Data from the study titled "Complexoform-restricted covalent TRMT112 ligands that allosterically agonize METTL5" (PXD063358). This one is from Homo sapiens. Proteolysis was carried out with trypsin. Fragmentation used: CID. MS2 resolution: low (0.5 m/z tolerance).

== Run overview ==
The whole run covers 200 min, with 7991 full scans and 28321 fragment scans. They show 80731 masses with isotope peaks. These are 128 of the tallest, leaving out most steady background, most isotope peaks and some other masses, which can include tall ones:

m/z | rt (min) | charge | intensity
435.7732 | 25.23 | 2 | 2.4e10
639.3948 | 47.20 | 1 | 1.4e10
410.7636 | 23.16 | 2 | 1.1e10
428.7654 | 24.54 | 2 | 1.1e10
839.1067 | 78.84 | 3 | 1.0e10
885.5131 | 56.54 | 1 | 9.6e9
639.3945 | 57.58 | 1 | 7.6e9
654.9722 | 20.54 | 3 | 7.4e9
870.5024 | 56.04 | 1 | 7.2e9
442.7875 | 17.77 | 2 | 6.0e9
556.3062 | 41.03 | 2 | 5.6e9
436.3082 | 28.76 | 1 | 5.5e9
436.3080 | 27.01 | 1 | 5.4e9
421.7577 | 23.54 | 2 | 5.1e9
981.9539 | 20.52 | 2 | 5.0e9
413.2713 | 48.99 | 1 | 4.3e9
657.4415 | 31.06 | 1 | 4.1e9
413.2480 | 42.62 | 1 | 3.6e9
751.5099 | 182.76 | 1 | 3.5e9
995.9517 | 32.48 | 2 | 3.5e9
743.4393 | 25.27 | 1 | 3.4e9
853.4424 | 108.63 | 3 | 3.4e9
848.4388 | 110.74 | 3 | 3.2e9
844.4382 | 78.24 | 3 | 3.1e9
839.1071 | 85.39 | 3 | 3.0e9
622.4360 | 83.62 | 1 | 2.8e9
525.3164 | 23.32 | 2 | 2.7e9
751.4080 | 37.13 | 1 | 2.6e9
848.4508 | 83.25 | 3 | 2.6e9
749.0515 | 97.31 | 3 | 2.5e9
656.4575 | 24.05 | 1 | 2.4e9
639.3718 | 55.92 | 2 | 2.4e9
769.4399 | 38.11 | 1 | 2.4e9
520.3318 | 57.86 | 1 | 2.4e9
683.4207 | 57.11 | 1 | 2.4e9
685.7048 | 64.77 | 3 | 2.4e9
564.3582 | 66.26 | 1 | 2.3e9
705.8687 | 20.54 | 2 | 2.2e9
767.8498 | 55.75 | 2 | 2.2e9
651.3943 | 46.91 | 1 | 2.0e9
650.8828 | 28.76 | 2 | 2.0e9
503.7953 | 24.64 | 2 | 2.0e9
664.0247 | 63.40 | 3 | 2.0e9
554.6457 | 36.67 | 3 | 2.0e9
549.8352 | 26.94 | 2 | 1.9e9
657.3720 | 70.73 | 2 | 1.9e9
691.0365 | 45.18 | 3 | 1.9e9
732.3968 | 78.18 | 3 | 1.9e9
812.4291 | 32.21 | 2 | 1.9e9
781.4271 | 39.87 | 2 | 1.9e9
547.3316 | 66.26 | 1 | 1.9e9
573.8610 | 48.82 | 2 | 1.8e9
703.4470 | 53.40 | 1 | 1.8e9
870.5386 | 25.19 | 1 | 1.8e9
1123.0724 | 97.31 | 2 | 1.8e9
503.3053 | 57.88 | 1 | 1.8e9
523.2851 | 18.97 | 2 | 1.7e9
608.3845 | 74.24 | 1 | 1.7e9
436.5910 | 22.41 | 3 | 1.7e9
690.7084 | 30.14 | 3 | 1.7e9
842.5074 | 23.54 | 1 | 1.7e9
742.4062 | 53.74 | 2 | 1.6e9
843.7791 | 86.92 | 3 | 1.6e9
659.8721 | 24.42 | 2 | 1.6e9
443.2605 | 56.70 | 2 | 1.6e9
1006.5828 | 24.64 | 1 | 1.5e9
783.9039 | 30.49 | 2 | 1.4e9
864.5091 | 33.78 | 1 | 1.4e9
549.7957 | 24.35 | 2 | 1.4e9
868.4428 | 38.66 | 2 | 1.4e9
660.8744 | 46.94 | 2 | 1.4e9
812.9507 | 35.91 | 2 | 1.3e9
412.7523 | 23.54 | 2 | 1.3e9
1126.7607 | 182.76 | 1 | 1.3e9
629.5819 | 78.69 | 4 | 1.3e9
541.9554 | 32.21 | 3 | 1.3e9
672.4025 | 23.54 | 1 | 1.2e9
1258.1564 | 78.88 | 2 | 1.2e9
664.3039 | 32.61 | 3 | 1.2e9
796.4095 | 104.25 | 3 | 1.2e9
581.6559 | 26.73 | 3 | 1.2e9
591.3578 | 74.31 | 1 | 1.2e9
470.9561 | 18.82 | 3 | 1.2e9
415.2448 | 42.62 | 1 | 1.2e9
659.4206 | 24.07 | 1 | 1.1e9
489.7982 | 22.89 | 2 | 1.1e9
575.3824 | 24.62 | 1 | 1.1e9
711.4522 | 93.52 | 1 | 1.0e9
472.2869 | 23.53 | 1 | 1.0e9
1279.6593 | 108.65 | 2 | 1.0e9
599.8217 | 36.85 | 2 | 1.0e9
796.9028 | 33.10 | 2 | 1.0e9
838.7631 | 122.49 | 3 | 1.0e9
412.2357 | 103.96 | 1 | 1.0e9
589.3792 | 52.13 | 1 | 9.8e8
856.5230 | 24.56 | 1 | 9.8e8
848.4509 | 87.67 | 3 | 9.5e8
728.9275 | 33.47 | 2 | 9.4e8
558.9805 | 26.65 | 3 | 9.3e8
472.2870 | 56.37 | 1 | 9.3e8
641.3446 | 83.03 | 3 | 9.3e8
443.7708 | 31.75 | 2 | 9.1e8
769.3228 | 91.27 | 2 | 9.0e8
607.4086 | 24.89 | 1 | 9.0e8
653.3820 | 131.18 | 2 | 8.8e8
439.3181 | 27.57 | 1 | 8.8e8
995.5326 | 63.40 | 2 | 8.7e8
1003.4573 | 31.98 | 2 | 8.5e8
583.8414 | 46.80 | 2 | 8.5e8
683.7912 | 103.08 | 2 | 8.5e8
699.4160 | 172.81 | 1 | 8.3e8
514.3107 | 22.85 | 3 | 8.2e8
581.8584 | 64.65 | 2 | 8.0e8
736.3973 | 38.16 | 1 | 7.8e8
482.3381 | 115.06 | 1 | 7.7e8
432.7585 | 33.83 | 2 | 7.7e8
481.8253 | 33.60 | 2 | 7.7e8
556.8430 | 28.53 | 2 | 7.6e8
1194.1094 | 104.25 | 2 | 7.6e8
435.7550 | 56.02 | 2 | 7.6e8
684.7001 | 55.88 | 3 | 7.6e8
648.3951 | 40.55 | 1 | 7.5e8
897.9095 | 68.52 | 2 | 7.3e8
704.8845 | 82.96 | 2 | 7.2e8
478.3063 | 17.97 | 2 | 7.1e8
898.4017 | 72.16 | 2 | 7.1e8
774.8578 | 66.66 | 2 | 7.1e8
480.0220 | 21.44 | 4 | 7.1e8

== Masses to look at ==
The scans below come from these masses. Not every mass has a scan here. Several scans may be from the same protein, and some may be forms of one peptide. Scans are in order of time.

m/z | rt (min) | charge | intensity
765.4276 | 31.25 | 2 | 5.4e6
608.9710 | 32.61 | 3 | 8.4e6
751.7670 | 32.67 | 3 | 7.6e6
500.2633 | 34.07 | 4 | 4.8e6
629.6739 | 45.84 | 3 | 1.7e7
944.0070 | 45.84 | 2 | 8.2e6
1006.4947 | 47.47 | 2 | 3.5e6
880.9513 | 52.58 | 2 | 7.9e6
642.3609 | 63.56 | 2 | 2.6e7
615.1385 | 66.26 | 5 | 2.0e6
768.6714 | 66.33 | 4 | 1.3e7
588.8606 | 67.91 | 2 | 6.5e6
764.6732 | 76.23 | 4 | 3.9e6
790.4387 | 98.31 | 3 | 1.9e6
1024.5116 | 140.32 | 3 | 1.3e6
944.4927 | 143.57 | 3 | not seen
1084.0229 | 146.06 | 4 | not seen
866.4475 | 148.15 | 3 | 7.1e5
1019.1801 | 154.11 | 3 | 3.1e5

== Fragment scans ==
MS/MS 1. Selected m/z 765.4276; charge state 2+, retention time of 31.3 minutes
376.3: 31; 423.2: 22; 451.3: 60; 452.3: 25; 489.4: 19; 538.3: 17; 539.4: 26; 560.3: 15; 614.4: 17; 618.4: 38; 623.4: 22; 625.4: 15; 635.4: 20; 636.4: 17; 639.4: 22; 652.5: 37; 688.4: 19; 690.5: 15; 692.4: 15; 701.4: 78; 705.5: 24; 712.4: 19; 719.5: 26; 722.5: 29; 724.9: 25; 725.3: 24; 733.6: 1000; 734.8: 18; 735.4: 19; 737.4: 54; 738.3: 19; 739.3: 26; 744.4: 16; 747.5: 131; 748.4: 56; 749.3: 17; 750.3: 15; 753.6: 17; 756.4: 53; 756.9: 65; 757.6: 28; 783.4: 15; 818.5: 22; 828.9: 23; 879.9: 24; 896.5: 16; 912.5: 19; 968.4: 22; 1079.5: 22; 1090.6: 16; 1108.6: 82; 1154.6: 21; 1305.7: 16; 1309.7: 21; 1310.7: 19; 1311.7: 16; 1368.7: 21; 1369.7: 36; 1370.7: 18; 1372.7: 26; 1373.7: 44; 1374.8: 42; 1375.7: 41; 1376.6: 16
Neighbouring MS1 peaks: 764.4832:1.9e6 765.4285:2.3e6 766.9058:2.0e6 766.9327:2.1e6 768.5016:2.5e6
Annotation: 747.5 is b(4), 451.3 is y(1), 748.4 is b(4) M+1, 618.4 is b(3), 376.3 is b(1), 719.5 is a(4), 452.3 is y(1) M+1, 1079.5 is b(7), 818.5 is b(5), 1154.6 is y(7)
Best candidate: [TMTpro]-ALEEANM[Oxidation]K[TMTpro] 90%
Protein: Keratin, type I cytoskeletal 23 (KRT23, Q9C075) (or a close relative), a common contaminant

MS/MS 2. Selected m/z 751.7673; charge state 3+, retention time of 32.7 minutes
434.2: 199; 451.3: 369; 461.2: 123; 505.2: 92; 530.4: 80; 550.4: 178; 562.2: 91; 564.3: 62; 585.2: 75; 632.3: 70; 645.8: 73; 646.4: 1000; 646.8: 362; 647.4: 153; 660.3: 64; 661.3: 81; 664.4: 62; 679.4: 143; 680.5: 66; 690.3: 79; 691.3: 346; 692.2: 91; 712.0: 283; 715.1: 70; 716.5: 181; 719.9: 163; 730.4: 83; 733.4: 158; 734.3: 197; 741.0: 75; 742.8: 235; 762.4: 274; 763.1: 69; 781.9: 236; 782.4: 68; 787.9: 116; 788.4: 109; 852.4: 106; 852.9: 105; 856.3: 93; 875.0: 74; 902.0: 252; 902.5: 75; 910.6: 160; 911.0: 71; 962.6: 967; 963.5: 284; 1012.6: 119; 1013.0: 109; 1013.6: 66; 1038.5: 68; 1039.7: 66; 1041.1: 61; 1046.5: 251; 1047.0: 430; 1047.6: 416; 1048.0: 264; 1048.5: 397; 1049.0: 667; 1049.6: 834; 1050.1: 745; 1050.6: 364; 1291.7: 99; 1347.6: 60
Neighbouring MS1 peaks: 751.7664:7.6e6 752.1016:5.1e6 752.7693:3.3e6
Annotation: 646.4 is b(7)^2+, 962.6 is y(6), 451.3 is y(1), 691.3 is b(4), 963.5 is y(6) M+1, 762.4 is b(5), 781.9 is y(9)^2+, 434.2 is b(1), 550.4 is y(2), 910.6 is y(12)^2+, 679.4 is y(3), 787.9 is b(10)^2+, 852.4 is b(11)^2+, 1291.7 is b(7), 505.2 is b(2), 692.2 is b(4) M+1, 562.2 is b(3), 875.0 is y(11)^2+, 680.5 is y(3) M+1
Best candidate: [TMTpro]-EAGEAPK[TMTpro]PGEEVK[TMTpro] 99%
Protein: PH and SEC7 domain-containing protein 4 (PSD4, Q8NDX1)

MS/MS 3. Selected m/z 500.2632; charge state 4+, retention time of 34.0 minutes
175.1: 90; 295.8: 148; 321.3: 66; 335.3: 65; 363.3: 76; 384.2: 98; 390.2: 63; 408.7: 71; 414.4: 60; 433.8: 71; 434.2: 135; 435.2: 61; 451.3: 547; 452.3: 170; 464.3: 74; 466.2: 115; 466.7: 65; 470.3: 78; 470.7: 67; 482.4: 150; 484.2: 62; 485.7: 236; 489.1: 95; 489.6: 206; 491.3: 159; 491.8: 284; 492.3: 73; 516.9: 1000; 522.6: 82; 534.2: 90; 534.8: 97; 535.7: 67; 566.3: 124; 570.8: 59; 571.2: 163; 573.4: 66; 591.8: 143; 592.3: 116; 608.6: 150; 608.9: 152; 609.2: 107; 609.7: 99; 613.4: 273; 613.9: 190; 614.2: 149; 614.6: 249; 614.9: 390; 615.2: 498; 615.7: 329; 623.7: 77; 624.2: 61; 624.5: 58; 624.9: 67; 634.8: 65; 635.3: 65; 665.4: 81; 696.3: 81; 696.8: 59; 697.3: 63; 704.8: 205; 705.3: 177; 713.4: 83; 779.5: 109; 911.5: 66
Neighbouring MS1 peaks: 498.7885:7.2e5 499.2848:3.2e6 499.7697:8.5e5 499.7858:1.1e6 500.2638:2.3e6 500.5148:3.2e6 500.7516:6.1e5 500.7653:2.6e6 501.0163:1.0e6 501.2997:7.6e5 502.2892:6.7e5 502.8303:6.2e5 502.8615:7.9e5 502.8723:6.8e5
Annotation: 516.9 is b(10)^3+, 451.3 is y(3), 704.8 is y(11)^2+, 452.3 is y(3) M+1, 571.2 is b(11)^3+, 608.9 is b(12)^3+, 295.8 is b(2)^2+, 591.8 is y(9)^2+, 434.2 is b(1), 566.3 is y(4), 466.2 is b(5)^2+, 534.8 is y(8)^2+, 175.1 is y(1), 713.4 is y(5), 408.7 is b(4)^2+, 911.5 is y(7), 573.4 is b(2)-NH3
Best candidate: [TMTpro]-ERPEDRPTFDYLR 99%
Protein: Tyrosine-protein kinase Lck (LCK, P06239)

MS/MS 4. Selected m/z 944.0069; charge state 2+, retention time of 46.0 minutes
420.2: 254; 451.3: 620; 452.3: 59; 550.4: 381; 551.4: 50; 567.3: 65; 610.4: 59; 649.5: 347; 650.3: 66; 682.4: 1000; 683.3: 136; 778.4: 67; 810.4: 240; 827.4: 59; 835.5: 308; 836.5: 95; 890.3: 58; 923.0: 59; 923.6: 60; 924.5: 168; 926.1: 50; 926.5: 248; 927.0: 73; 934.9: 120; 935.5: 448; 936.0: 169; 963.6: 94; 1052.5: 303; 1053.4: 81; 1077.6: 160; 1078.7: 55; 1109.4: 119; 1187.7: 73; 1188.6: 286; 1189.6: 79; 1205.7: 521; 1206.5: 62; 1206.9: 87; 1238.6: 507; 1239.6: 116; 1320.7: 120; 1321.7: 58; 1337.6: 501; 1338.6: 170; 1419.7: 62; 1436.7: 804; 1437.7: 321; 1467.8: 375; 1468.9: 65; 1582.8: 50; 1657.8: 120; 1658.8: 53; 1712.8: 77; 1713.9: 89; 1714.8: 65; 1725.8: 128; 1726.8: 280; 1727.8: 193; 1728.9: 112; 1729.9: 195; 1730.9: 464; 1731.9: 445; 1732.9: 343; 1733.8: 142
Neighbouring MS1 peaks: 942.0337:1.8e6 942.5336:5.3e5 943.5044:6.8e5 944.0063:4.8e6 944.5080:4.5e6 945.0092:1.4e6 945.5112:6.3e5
Annotation: 682.4 is b(3), 1436.7 is b(10), 451.3 is y(1), 1205.7 is y(8), 1238.6 is b(8), 1337.6 is b(9), 935.5 is prec-H2O^2+, 550.4 is y(2), 1467.8 is y(10), 649.5 is y(3), 1437.7 is b(10) M+1, 835.5 is y(5), 1052.5 is b(6), 1188.6 is y(8)-NH3, 420.2 is b(1), 810.4 is b(4), 1338.6 is b(9) M+1, 936.0 is prec-NH3^2+, 924.5 is b(5), 1077.6 is y(7), 683.3 is b(3) M+1, 1320.7 is y(9), 1109.4 is b(7), 1239.6 is b(8) M+1, 836.5 is y(5) M+1, 963.6 is y(6), 1053.4 is b(6) M+1, 1189.6 is y(8)-NH3 M+1, 1187.7 is y(8)-H2O, 778.4 is y(4), 650.3 is y(3) M+1, 567.3 is b(2), 1468.9 is y(10) M+1, 1419.7 is b(10)-NH3, 452.3 is y(1) M+1, 1321.7 is y(9) M+1, 1078.7 is y(7) M+1, 551.4 is y(2) M+1
Best candidate: [TMTpro]-DFDQNQGEVVK[TMTpro] 99%
Protein: Tyrosine-protein kinase Lck (LCK, P06239)

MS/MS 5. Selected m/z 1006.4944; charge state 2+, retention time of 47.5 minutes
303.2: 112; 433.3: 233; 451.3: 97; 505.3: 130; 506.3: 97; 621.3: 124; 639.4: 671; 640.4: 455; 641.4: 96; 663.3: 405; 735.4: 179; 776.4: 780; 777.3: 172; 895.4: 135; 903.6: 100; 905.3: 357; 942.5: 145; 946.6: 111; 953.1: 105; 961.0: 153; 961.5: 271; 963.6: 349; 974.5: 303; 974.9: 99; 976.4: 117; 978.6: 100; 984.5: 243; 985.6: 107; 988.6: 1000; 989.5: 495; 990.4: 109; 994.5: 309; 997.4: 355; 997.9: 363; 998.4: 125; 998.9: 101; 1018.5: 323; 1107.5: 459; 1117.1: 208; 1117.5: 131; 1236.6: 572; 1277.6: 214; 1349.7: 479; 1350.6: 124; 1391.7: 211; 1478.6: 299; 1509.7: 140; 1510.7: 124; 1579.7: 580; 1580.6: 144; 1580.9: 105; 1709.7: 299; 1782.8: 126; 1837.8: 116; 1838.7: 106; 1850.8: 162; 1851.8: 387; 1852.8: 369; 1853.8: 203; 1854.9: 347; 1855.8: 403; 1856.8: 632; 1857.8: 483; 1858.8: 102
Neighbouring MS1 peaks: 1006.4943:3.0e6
Annotation: 776.4 is y(6), 639.4 is y(10)^2+, 1579.7 is y(13), 1236.6 is b(8), 1349.7 is b(9), 1107.5 is b(7), 663.3 is y(5), 997.9 is prec-H2O^2+, 905.3 is y(7), 1018.5 is y(8), 994.5 is b(6), 1478.6 is y(12), 1709.7 is b(12), 433.3 is b(1), 1277.6 is y(10), 1391.7 is y(11), 735.4 is b(4), 777.3 is y(6) M+1, 1580.6 is y(13) M+1, 1509.7 is b(10), 895.4 is b(5), 1117.5 is y(9), 621.3 is b(3), 1510.7 is b(10) M+1, 1350.6 is b(9) M+1, 976.4 is b(6)-H2O, 1837.8 is b(13), 303.2 is y(2), 1838.7 is b(13) M+1
Best candidate: [TMTpro]-QTSNC[Carbamidomethyl]VLEIC[Carbamidomethyl]AEQR 99%
Protein: Nck-associated protein 1-like (NCKAP1L, P55160)

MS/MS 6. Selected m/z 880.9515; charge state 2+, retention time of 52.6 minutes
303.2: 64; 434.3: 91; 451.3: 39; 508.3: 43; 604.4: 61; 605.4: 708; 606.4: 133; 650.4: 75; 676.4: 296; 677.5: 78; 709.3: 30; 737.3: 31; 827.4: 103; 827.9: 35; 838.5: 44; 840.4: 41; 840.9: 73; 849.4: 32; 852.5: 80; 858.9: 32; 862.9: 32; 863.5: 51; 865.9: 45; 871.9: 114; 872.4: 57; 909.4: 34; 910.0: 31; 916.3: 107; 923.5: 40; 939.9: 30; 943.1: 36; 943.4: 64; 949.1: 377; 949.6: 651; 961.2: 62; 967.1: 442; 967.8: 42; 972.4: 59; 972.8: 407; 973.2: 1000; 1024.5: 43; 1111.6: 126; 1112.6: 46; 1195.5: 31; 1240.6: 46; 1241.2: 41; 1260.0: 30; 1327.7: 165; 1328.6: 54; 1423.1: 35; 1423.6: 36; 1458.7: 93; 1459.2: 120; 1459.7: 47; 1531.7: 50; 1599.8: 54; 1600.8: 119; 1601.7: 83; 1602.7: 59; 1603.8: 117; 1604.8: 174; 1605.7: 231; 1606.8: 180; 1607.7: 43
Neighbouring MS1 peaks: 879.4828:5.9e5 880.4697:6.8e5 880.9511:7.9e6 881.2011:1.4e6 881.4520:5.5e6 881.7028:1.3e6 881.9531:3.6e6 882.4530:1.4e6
Annotation: 1327.7 is y(13), 1111.6 is y(11), 871.9 is prec-H2O^2+, 434.3 is b(1), 852.5 is y(8), 650.4 is b(3), 1328.6 is y(13) M+1, 1240.6 is y(12), 1112.6 is y(11) M+1, 838.5 is b(5), 1024.5 is y(10), 923.5 is y(9), 909.4 is b(6), 737.3 is b(4), 709.3 is a(4)
Best candidate: [TMTpro]-ESESTAGSFSLSVR 90%
Protein: Tyrosine-protein kinase Lck (LCK, P06239)

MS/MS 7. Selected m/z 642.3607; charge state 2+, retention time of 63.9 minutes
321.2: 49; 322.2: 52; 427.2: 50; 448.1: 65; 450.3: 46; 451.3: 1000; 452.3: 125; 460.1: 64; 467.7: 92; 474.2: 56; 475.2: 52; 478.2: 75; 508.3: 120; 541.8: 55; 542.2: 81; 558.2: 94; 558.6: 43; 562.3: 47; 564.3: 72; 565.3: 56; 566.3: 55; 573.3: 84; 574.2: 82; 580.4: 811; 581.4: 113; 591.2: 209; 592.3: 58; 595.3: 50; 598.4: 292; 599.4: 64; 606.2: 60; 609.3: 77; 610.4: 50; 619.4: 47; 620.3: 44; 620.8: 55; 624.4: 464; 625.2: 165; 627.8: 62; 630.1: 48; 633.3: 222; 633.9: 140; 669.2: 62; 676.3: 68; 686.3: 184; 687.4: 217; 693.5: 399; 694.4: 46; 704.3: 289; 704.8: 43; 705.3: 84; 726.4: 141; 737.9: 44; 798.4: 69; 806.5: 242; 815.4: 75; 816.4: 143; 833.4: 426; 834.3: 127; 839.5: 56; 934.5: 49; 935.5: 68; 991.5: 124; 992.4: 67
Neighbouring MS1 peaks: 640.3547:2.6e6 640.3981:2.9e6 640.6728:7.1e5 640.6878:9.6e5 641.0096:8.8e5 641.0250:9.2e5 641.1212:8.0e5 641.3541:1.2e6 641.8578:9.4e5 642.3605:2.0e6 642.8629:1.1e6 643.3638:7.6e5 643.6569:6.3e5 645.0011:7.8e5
Annotation: 451.3 is y(1), 580.4 is y(2), 833.4 is b(7), 693.5 is y(3), 704.3 is b(6), 806.5 is y(4), 633.3 is prec-H2O^2+, 687.4 is b(6)-NH3, 591.2 is b(5), 686.3 is b(6)-H2O, 816.4 is b(7)-NH3, 834.3 is b(7) M+1, 452.3 is y(1) M+1, 581.4 is y(2) M+1, 573.3 is b(5)-H2O, 478.2 is b(4), 815.4 is b(7)-H2O, 935.5 is y(5), 460.1 is b(4)-H2O, 592.3 is b(5) M+1, 321.2 is a(3), 562.3 is y(2)-H2O, 694.4 is y(3) M+1
Best candidate: SNFELLEK[TMTpro] 99%
Protein: Protein-tyrosine kinase 2-beta (PTK2B, Q14289)

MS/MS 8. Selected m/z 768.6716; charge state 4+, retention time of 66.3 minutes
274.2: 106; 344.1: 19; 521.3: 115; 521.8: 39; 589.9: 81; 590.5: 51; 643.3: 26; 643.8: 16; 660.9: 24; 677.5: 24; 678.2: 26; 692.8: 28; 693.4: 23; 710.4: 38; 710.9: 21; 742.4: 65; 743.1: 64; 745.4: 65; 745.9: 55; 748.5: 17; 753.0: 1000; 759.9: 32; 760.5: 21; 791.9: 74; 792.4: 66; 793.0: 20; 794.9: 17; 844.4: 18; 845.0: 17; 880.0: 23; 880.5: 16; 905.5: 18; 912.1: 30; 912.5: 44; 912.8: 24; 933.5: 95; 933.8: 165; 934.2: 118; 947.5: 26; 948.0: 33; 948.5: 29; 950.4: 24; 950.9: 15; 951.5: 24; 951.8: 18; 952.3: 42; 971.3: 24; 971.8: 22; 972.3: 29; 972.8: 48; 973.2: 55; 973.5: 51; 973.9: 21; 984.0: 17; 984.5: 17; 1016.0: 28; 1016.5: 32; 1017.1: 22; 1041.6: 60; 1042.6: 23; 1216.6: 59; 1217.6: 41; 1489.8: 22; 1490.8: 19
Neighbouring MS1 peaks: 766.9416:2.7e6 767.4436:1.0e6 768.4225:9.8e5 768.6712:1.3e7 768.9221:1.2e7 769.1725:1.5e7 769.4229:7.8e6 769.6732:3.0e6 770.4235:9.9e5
Annotation: 933.8 is b(20)^3+, 521.3 is b(7)^2+, 274.2 is y(2), 589.9 is y(7)^2+, 791.9 is b(12)^2+, 745.4 is y(10)^2+, 742.4 is b(11)^2+, 1041.6 is b(7), 912.5 is b(6), 1016.0 is y(15)^2+, 692.8 is b(10)^2+, 947.5 is b(15)^2+, 643.3 is b(9)^2+, 1042.6 is b(7) M+1, 1489.8 is y(10), 1490.8 is y(10) M+1
Best candidate: [TMTpro]-RPEGPAEPM[Oxidation]VVVPVDVEK[TMTpro]EDVR 90%
Protein: Protein-tyrosine kinase 2-beta (PTK2B, Q14289)

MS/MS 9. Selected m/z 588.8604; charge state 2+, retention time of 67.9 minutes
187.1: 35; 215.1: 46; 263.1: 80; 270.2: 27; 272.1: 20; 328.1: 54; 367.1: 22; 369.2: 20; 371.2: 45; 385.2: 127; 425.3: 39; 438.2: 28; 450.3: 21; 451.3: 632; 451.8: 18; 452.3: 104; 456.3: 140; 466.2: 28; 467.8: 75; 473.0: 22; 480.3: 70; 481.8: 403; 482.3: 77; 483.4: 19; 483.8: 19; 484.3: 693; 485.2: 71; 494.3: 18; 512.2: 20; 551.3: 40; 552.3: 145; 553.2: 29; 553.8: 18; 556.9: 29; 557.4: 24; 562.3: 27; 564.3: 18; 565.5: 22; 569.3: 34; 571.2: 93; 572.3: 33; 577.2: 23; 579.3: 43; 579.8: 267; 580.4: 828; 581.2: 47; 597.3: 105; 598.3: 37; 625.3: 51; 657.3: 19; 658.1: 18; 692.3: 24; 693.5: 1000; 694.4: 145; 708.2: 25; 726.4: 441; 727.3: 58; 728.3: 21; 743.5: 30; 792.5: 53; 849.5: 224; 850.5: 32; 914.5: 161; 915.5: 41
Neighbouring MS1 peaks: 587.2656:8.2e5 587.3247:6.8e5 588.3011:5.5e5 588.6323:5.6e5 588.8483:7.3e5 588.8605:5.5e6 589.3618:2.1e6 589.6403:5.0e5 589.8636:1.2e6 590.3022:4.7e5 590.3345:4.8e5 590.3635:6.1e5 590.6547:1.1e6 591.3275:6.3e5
Annotation: 693.5 is y(3), 484.3 is b(5), 451.3 is y(1), 726.4 is b(7), 481.8 is y(6)^2+, 579.8 is prec-H2O^2+, 849.5 is y(5), 694.4 is y(3) M+1, 456.3 is a(5), 385.2 is b(4), 597.3 is b(6), 485.2 is b(5) M+1, 727.3 is b(7) M+1, 328.1 is b(3), 792.5 is y(4), 215.1 is b(2), 579.3 is b(6)-H2O, 425.3 is y(5)^2+, 598.3 is b(6) M+1, 187.1 is a(2), 850.5 is y(5) M+1, 466.2 is b(5)-H2O, 562.3 is y(2)-H2O, 367.1 is b(4)-H2O
Best candidate: DVIGVLEK[TMTpro] 99%
Protein: Protein-tyrosine kinase 2-beta (PTK2B, Q14289)

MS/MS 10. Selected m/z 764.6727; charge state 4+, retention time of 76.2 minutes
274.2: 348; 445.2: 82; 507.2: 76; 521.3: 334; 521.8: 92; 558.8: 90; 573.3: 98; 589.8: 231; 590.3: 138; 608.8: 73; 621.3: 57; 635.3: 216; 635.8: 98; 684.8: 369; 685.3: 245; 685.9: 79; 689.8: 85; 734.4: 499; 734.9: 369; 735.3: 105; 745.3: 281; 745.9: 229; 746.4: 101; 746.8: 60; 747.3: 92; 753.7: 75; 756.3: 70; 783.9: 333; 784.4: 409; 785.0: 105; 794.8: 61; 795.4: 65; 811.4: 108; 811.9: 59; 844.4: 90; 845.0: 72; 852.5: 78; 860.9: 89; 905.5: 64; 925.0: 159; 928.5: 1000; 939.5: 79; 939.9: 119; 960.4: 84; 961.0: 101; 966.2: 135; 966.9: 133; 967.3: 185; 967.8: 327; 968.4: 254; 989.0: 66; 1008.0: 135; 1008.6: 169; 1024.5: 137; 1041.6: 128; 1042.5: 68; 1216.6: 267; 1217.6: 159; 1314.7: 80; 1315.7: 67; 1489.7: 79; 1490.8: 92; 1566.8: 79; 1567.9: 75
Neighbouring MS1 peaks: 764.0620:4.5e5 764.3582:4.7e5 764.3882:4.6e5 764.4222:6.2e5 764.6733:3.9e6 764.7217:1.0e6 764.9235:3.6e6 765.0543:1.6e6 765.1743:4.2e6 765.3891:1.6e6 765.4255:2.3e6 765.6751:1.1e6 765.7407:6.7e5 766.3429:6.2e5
Against scan 8, the neutral mass is about 16.00 Da lighter. The peaks in common include scan 8's b(7), b(7)^2+, y(2), y(7)^2+, y(10) and y(10)^2+. Shifted by that mass, divided by the ion's charge: that scan's b(9)^2+ to 635.3, b(10)^2+ to 684.8, b(11)^2+ to 734.4, b(15)^2+ to 939.9, b(20)^3+ to 928.5.
Annotation: 928.5 is b(20)^3+, 734.4 is b(11)^2+, 784.4 is b(12)^2+, 684.8 is b(10)^2+, 274.2 is y(2), 521.3 is b(7)^2+, 745.3 is y(10)^2+, 589.8 is y(7)^2+, 635.3 is b(9)^2+, 1008.6 is y(15)^2+, 1024.5 is b(7)-NH3, 1041.6 is b(7), 939.9 is b(15)^2+, 1490.8 is y(10) M+1, 844.4 is y(12)^2+, 1489.7 is y(10), 1566.8 is b(12), 1567.9 is b(12) M+1, 1042.5 is b(7) M+1, 989.0 is b(16)^2+, 795.4 is y(11)^2+
Best candidate: [TMTpro]-RPEGPAEPMVVVPVDVEK[TMTpro]EDVR 90%
Protein: Protein-tyrosine kinase 2-beta (PTK2B, Q14289)

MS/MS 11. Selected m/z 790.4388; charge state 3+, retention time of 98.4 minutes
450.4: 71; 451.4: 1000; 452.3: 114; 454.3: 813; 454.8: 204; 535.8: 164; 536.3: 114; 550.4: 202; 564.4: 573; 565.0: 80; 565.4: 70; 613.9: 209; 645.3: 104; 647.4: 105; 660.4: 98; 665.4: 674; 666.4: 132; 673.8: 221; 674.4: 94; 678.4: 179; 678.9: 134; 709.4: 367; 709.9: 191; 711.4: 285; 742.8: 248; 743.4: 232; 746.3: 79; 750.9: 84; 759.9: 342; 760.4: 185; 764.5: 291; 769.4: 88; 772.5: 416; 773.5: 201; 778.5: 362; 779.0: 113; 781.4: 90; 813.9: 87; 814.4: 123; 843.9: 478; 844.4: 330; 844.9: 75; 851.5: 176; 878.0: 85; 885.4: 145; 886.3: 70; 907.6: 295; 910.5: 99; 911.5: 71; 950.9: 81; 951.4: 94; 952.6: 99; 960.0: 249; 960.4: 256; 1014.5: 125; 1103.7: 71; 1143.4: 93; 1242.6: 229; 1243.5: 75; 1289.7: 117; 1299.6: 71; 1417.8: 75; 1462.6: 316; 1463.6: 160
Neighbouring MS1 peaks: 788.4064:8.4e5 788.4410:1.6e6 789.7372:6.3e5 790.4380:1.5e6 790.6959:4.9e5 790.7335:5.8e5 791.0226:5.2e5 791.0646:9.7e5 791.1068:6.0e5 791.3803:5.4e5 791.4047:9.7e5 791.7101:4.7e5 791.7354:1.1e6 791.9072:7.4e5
Annotation: 451.4 is y(1), 665.4 is y(3), 843.9 is b(14)-H2O^2+, 709.4 is b(11)^2+, 759.9 is b(12)^2+, 764.5 is y(4), 673.8 is b(10)^2+, 550.4 is y(2), 851.5 is y(5), 885.4 is b(5)-H2O, 666.4 is y(3) M+1, 1289.7 is b(9), 452.3 is y(1) M+1, 647.4 is y(3)-H2O, 645.3 is b(9)^2+, 910.5 is b(15)^2+, 952.6 is y(6), 660.4 is b(3), 1417.8 is b(11), 1103.7 is b(7), 886.3 is b(5)-H2O M+1
Best candidate: [TMTpro]-ELIENSLDAGATSVDVK[TMTpro] 99%
Protein: PMS1 protein homolog 1 (PMS1, P54277)

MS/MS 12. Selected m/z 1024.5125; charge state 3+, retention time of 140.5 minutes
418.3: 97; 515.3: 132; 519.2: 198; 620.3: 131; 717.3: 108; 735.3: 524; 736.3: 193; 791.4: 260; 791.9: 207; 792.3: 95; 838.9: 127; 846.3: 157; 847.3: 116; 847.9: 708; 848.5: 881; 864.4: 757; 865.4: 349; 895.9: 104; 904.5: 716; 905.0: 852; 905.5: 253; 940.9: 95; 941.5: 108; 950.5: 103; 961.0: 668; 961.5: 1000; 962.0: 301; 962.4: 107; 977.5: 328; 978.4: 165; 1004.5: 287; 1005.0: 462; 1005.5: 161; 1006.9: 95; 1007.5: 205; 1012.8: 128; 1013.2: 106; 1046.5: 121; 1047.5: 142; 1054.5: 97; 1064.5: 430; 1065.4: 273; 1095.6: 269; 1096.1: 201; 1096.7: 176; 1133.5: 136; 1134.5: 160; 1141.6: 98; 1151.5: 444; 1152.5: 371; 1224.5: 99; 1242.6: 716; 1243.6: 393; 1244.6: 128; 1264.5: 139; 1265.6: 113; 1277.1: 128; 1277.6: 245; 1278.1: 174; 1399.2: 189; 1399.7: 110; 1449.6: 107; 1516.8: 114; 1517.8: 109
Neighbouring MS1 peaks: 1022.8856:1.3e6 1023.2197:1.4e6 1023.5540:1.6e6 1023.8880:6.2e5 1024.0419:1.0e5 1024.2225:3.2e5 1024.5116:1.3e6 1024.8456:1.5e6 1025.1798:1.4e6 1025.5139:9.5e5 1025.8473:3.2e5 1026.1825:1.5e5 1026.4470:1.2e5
Annotation: 961.5 is b(15)^2+, 864.4 is y(7), 904.5 is b(14)^2+, 1242.6 is b(9), 847.9 is b(13)^2+, 735.3 is y(6), 1005.0 is b(16)^2+, 1151.5 is y(10), 1064.5 is y(9), 1243.6 is b(9) M+1, 1152.5 is y(10) M+1, 865.4 is y(7) M+1, 977.5 is y(8), 1065.4 is y(9) M+1, 1095.6 is b(18)-H2O^2+, 791.4 is b(12)^2+, 1277.6 is b(21)^2+, 519.2 is y(4), 736.3 is y(6) M+1, 978.4 is y(8) M+1, 1134.5 is y(10)-NH3, 846.3 is y(7)-H2O, 1047.5 is y(9)-NH3, 1264.5 is y(11), 1133.5 is y(10)-H2O, 620.3 is y(5), 838.9 is b(13)-H2O^2+, 1046.5 is y(9)-H2O, 1265.6 is y(11) M+1, 717.3 is y(6)-H2O, 1224.5 is b(9)-H2O, 1141.6 is b(8), 1054.5 is b(7), 418.3 is b(1)
Best candidate: [TMTpro]-ISGESM[Oxidation]ESTPELLLISSLEDTNETR 99%
Protein: C-myc promoter-binding protein (DENND4A, Q7Z401)

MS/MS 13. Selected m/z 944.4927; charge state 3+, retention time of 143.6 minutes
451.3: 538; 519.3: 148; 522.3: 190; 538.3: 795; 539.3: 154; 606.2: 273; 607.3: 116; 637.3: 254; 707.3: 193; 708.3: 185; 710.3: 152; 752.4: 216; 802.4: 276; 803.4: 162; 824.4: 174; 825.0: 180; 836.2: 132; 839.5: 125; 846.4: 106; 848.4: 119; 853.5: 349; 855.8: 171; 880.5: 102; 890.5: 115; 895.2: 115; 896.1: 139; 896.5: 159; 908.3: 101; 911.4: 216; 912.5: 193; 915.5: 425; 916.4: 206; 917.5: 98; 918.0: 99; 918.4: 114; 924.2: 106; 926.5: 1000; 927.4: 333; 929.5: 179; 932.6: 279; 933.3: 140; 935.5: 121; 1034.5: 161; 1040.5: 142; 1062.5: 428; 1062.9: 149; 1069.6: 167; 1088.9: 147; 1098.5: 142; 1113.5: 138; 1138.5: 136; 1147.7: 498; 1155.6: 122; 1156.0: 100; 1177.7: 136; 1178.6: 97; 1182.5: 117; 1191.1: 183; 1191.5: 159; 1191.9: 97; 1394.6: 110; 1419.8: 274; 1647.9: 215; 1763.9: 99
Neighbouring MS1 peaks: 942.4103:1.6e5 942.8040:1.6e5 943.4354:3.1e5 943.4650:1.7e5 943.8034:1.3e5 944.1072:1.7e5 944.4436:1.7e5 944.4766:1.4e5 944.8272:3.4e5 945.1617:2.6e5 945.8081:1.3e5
Annotation: 538.3 is y(2), 451.3 is y(1), 1147.7 is b(18)^2+, 1062.5 is b(7), 915.5 is b(6), 853.5 is y(5), 802.4 is b(5), 1419.8 is b(10), 606.2 is b(3), 637.3 is y(3), 752.4 is y(4), 1647.9 is b(12), 916.4 is b(6) M+1, 707.3 is y(10)^2+, 1191.1 is b(19)^2+, 824.4 is b(12)^2+, 1069.6 is y(7), 803.4 is b(5) M+1, 539.3 is y(2) M+1, 710.3 is b(10)^2+, 519.3 is b(2), 1098.5 is b(17)^2+, 1040.5 is b(16)^2+, 1113.5 is y(17)^2+, 1177.7 is b(8), 1138.5 is b(18)-H2O^2+, 607.3 is b(3) M+1, 1178.6 is b(8) M+1
Best candidate: [TMTpro]-VDSPVIFDLEDLDSETDVSK[TMTpro] 99%
Protein: C-myc promoter-binding protein (DENND4A, Q7Z401)

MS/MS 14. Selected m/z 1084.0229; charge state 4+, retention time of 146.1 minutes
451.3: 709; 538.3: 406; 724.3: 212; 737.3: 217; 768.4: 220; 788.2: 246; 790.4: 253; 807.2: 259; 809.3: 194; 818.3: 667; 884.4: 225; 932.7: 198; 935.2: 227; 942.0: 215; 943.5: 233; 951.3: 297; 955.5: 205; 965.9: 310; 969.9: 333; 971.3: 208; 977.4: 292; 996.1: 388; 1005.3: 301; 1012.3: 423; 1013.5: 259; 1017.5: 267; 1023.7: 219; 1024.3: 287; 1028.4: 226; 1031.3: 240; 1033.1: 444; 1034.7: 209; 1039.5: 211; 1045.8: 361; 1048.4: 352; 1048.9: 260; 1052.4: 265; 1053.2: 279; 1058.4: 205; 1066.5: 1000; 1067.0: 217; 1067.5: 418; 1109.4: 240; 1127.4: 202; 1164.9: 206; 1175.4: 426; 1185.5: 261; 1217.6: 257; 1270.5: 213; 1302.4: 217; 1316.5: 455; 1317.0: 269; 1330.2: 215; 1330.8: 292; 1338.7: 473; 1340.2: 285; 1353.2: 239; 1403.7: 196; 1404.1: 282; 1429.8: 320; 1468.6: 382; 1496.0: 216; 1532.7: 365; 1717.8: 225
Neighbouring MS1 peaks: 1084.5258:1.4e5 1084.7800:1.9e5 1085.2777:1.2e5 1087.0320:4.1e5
Annotation: 451.3 is y(1), 1338.7 is b(22)^2+, 1316.5 is y(29)^3+, 1012.3 is y(6), 538.3 is y(2), 1532.7 is b(25)^2+, 1429.8 is b(14), 1330.8 is b(13), 1340.2 is y(30)^3+, 1017.5 is b(10), 807.2 is b(8), 1013.5 is y(6) M+1, 1217.6 is b(12), 1109.4 is y(13)^2+, 768.4 is y(4), 1302.4 is y(16)^2+, 1270.5 is y(8), 1039.5 is y(21)^3+, 1058.4 is b(20)^2+, 1403.7 is b(23)^2+
Best candidate: TDVATGFDPLSLLVAETEQQQK[TMTpro]EEEEEDEDDSK[TMTpro] 99%
Protein: C-myc promoter-binding protein (DENND4A, Q7Z401)

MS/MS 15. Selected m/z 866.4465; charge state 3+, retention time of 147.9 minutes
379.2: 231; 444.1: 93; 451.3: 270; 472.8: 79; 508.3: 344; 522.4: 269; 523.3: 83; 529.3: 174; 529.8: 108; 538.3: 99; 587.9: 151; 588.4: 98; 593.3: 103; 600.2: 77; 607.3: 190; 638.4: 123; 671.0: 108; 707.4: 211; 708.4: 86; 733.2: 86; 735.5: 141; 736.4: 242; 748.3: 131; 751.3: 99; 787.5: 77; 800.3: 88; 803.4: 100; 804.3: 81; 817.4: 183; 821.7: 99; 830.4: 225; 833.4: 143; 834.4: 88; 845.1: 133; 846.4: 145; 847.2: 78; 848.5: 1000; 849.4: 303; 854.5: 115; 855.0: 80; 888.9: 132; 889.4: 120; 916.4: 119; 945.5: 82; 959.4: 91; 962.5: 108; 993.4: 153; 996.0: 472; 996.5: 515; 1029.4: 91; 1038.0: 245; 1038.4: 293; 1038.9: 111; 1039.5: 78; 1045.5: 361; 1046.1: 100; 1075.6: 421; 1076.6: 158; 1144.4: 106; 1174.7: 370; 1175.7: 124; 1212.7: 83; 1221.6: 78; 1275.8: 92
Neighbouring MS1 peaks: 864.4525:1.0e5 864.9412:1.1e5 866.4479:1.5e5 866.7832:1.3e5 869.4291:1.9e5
Annotation: 996.0 is b(15)^2+, 1075.6 is b(7), 1174.7 is b(8), 1045.5 is b(16)^2+, 508.3 is y(4), 736.4 is y(6), 379.2 is y(3), 607.3 is y(5), 1076.6 is b(7) M+1, 993.4 is y(8), 846.4 is y(7)-H2O, 748.3 is b(4), 1175.7 is b(8) M+1, 962.5 is b(6), 803.4 is b(12)^2+, 1275.8 is b(9), 1221.6 is y(10), 847.2 is y(7)-H2O M+1
Best candidate: [TMTpro]-TLDNLTIVTTDLEQEVEGM[Oxidation]R 99%
Protein: Keratin, type I cytoskeletal 23 (KRT23, Q9C075) (or a close relative), a common contaminant

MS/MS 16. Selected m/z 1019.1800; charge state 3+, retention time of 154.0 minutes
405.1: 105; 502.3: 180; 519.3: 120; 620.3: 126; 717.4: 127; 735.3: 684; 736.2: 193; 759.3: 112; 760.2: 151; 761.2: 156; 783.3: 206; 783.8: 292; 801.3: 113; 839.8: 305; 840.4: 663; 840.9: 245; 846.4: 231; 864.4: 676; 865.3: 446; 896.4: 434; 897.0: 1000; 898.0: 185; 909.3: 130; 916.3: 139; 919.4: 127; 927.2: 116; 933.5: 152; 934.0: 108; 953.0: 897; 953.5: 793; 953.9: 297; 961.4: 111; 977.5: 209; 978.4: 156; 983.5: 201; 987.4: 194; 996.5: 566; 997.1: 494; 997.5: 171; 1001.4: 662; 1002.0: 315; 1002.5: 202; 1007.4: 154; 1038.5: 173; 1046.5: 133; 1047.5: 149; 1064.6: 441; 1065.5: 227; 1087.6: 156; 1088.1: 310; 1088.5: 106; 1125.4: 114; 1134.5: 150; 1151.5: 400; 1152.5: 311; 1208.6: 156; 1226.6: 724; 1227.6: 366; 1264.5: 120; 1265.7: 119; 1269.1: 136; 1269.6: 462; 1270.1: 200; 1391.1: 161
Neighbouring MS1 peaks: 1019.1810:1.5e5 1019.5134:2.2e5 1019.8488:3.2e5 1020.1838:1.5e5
Relative to scan 12, the neutral mass is about 16.00 Da lighter. The peaks in common include scan 12's y(4), y(5), y(6), y(7), y(8), y(9), y(10) and y(11). Shifted by that mass, divided by the ion's charge: that scan's b(7) to 1038.5, b(8) to 1125.4, b(9) to 1226.6, b(12)^2+ to 783.3, b(14)^2+ to 896.4.
Annotation: 953.0 is b(15)^2+, 1226.6 is b(9), 735.3 is y(6), 864.4 is y(7), 840.4 is b(13)^2+, 996.5 is b(16)^2+, 1269.6 is b(21)^2+, 865.3 is y(7) M+1, 1064.6 is y(9), 896.4 is b(14)^2+, 1151.5 is y(10), 1227.6 is b(9) M+1, 1152.5 is y(10) M+1, 846.4 is y(7)-H2O, 1065.5 is y(9) M+1, 977.5 is y(8), 783.3 is b(12)^2+, 736.2 is y(6) M+1, 502.3 is y(4)-NH3, 1038.5 is b(7), 978.4 is y(8) M+1, 1087.6 is b(18)-H2O^2+, 1208.6 is b(9)-H2O, 1134.5 is y(10)-NH3, 1046.5 is y(9)-H2O, 909.3 is b(6), 717.4 is y(6)-H2O, 620.3 is y(5), 1264.5 is y(11), 519.3 is y(4), 1265.7 is y(11) M+1, 1125.4 is b(8), 405.1 is y(3)
Best candidate: [TMTpro]-ISGESMESTPELLLISSLEDTNETR 99%
Protein: C-myc promoter-binding protein (DENND4A, Q7Z401)

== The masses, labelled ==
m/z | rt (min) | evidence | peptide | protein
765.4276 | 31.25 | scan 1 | [TMTpro]-ALEEANM[Oxidation]K[TMTpro] | KRT23 (or a close relative), a contaminant
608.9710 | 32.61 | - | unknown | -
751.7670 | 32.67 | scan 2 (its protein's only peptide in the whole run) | [TMTpro]-EAGEAPK[TMTpro]PGEEVK[TMTpro] | PSD4 (rests on one peptide)
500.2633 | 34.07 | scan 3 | [TMTpro]-ERPEDRPTFDYLR | LCK
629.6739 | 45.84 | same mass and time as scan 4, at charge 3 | [TMTpro]-DFDQNQGEVVK[TMTpro] | LCK
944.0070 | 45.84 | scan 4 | [TMTpro]-DFDQNQGEVVK[TMTpro] | LCK
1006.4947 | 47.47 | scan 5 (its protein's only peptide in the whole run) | [TMTpro]-QTSNC[Carbamidomethyl]VLEIC[Carbamidomethyl]AEQR | NCKAP1L (rests on one peptide)
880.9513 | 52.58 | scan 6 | [TMTpro]-ESESTAGSFSLSVR | LCK
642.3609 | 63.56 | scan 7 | SNFELLEK[TMTpro] | PTK2B
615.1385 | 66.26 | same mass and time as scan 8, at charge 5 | [TMTpro]-RPEGPAEPM[Oxidation]VVVPVDVEK[TMTpro]EDVR | PTK2B
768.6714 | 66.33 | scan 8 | [TMTpro]-RPEGPAEPM[Oxidation]VVVPVDVEK[TMTpro]EDVR | PTK2B
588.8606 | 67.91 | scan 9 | DVIGVLEK[TMTpro] | PTK2B
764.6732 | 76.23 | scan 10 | [TMTpro]-RPEGPAEPMVVVPVDVEK[TMTpro]EDVR | PTK2B
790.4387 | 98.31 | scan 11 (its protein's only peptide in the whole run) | [TMTpro]-ELIENSLDAGATSVDVK[TMTpro] | PMS1 (rests on one peptide)
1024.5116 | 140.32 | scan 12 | [TMTpro]-ISGESM[Oxidation]ESTPELLLISSLEDTNETR | DENND4A
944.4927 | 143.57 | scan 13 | [TMTpro]-VDSPVIFDLEDLDSETDVSK[TMTpro] | DENND4A
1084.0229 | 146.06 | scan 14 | TDVATGFDPLSLLVAETEQQQK[TMTpro]EEEEEDEDDSK[TMTpro] | DENND4A
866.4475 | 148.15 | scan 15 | [TMTpro]-TLDNLTIVTTDLEQEVEGM[Oxidation]R | KRT23 (or a close relative), a contaminant
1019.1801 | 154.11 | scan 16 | [TMTpro]-ISGESMESTPELLLISSLEDTNETR | DENND4A

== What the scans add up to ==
- Scans 1 and 15: 2 peptides of Keratin, type I cytoskeletal 23 (KRT23, Q9C075), a common contaminant. These scans cover residues 92-99 and 181-200 of its 422 residues.
- Scans 3, 4 and 6: 3 peptides of Tyrosine-protein kinase Lck (LCK, P06239). These scans cover residues 155-179 and 479-491 of its 509 residues.
- Scans 7, 8, 9 and 10: 3 peptides of Protein-tyrosine kinase 2-beta (PTK2B, Q14289). These scans cover residues 18-39, 199-206 and 633-640 of its 1009 residues.
- Scans 12, 13, 14 and 16: 3 peptides of C-myc promoter-binding protein (DENND4A, Q7Z401). These scans cover residues 978-1002, 1115-1134 and 1161-1193 of its 1863 residues.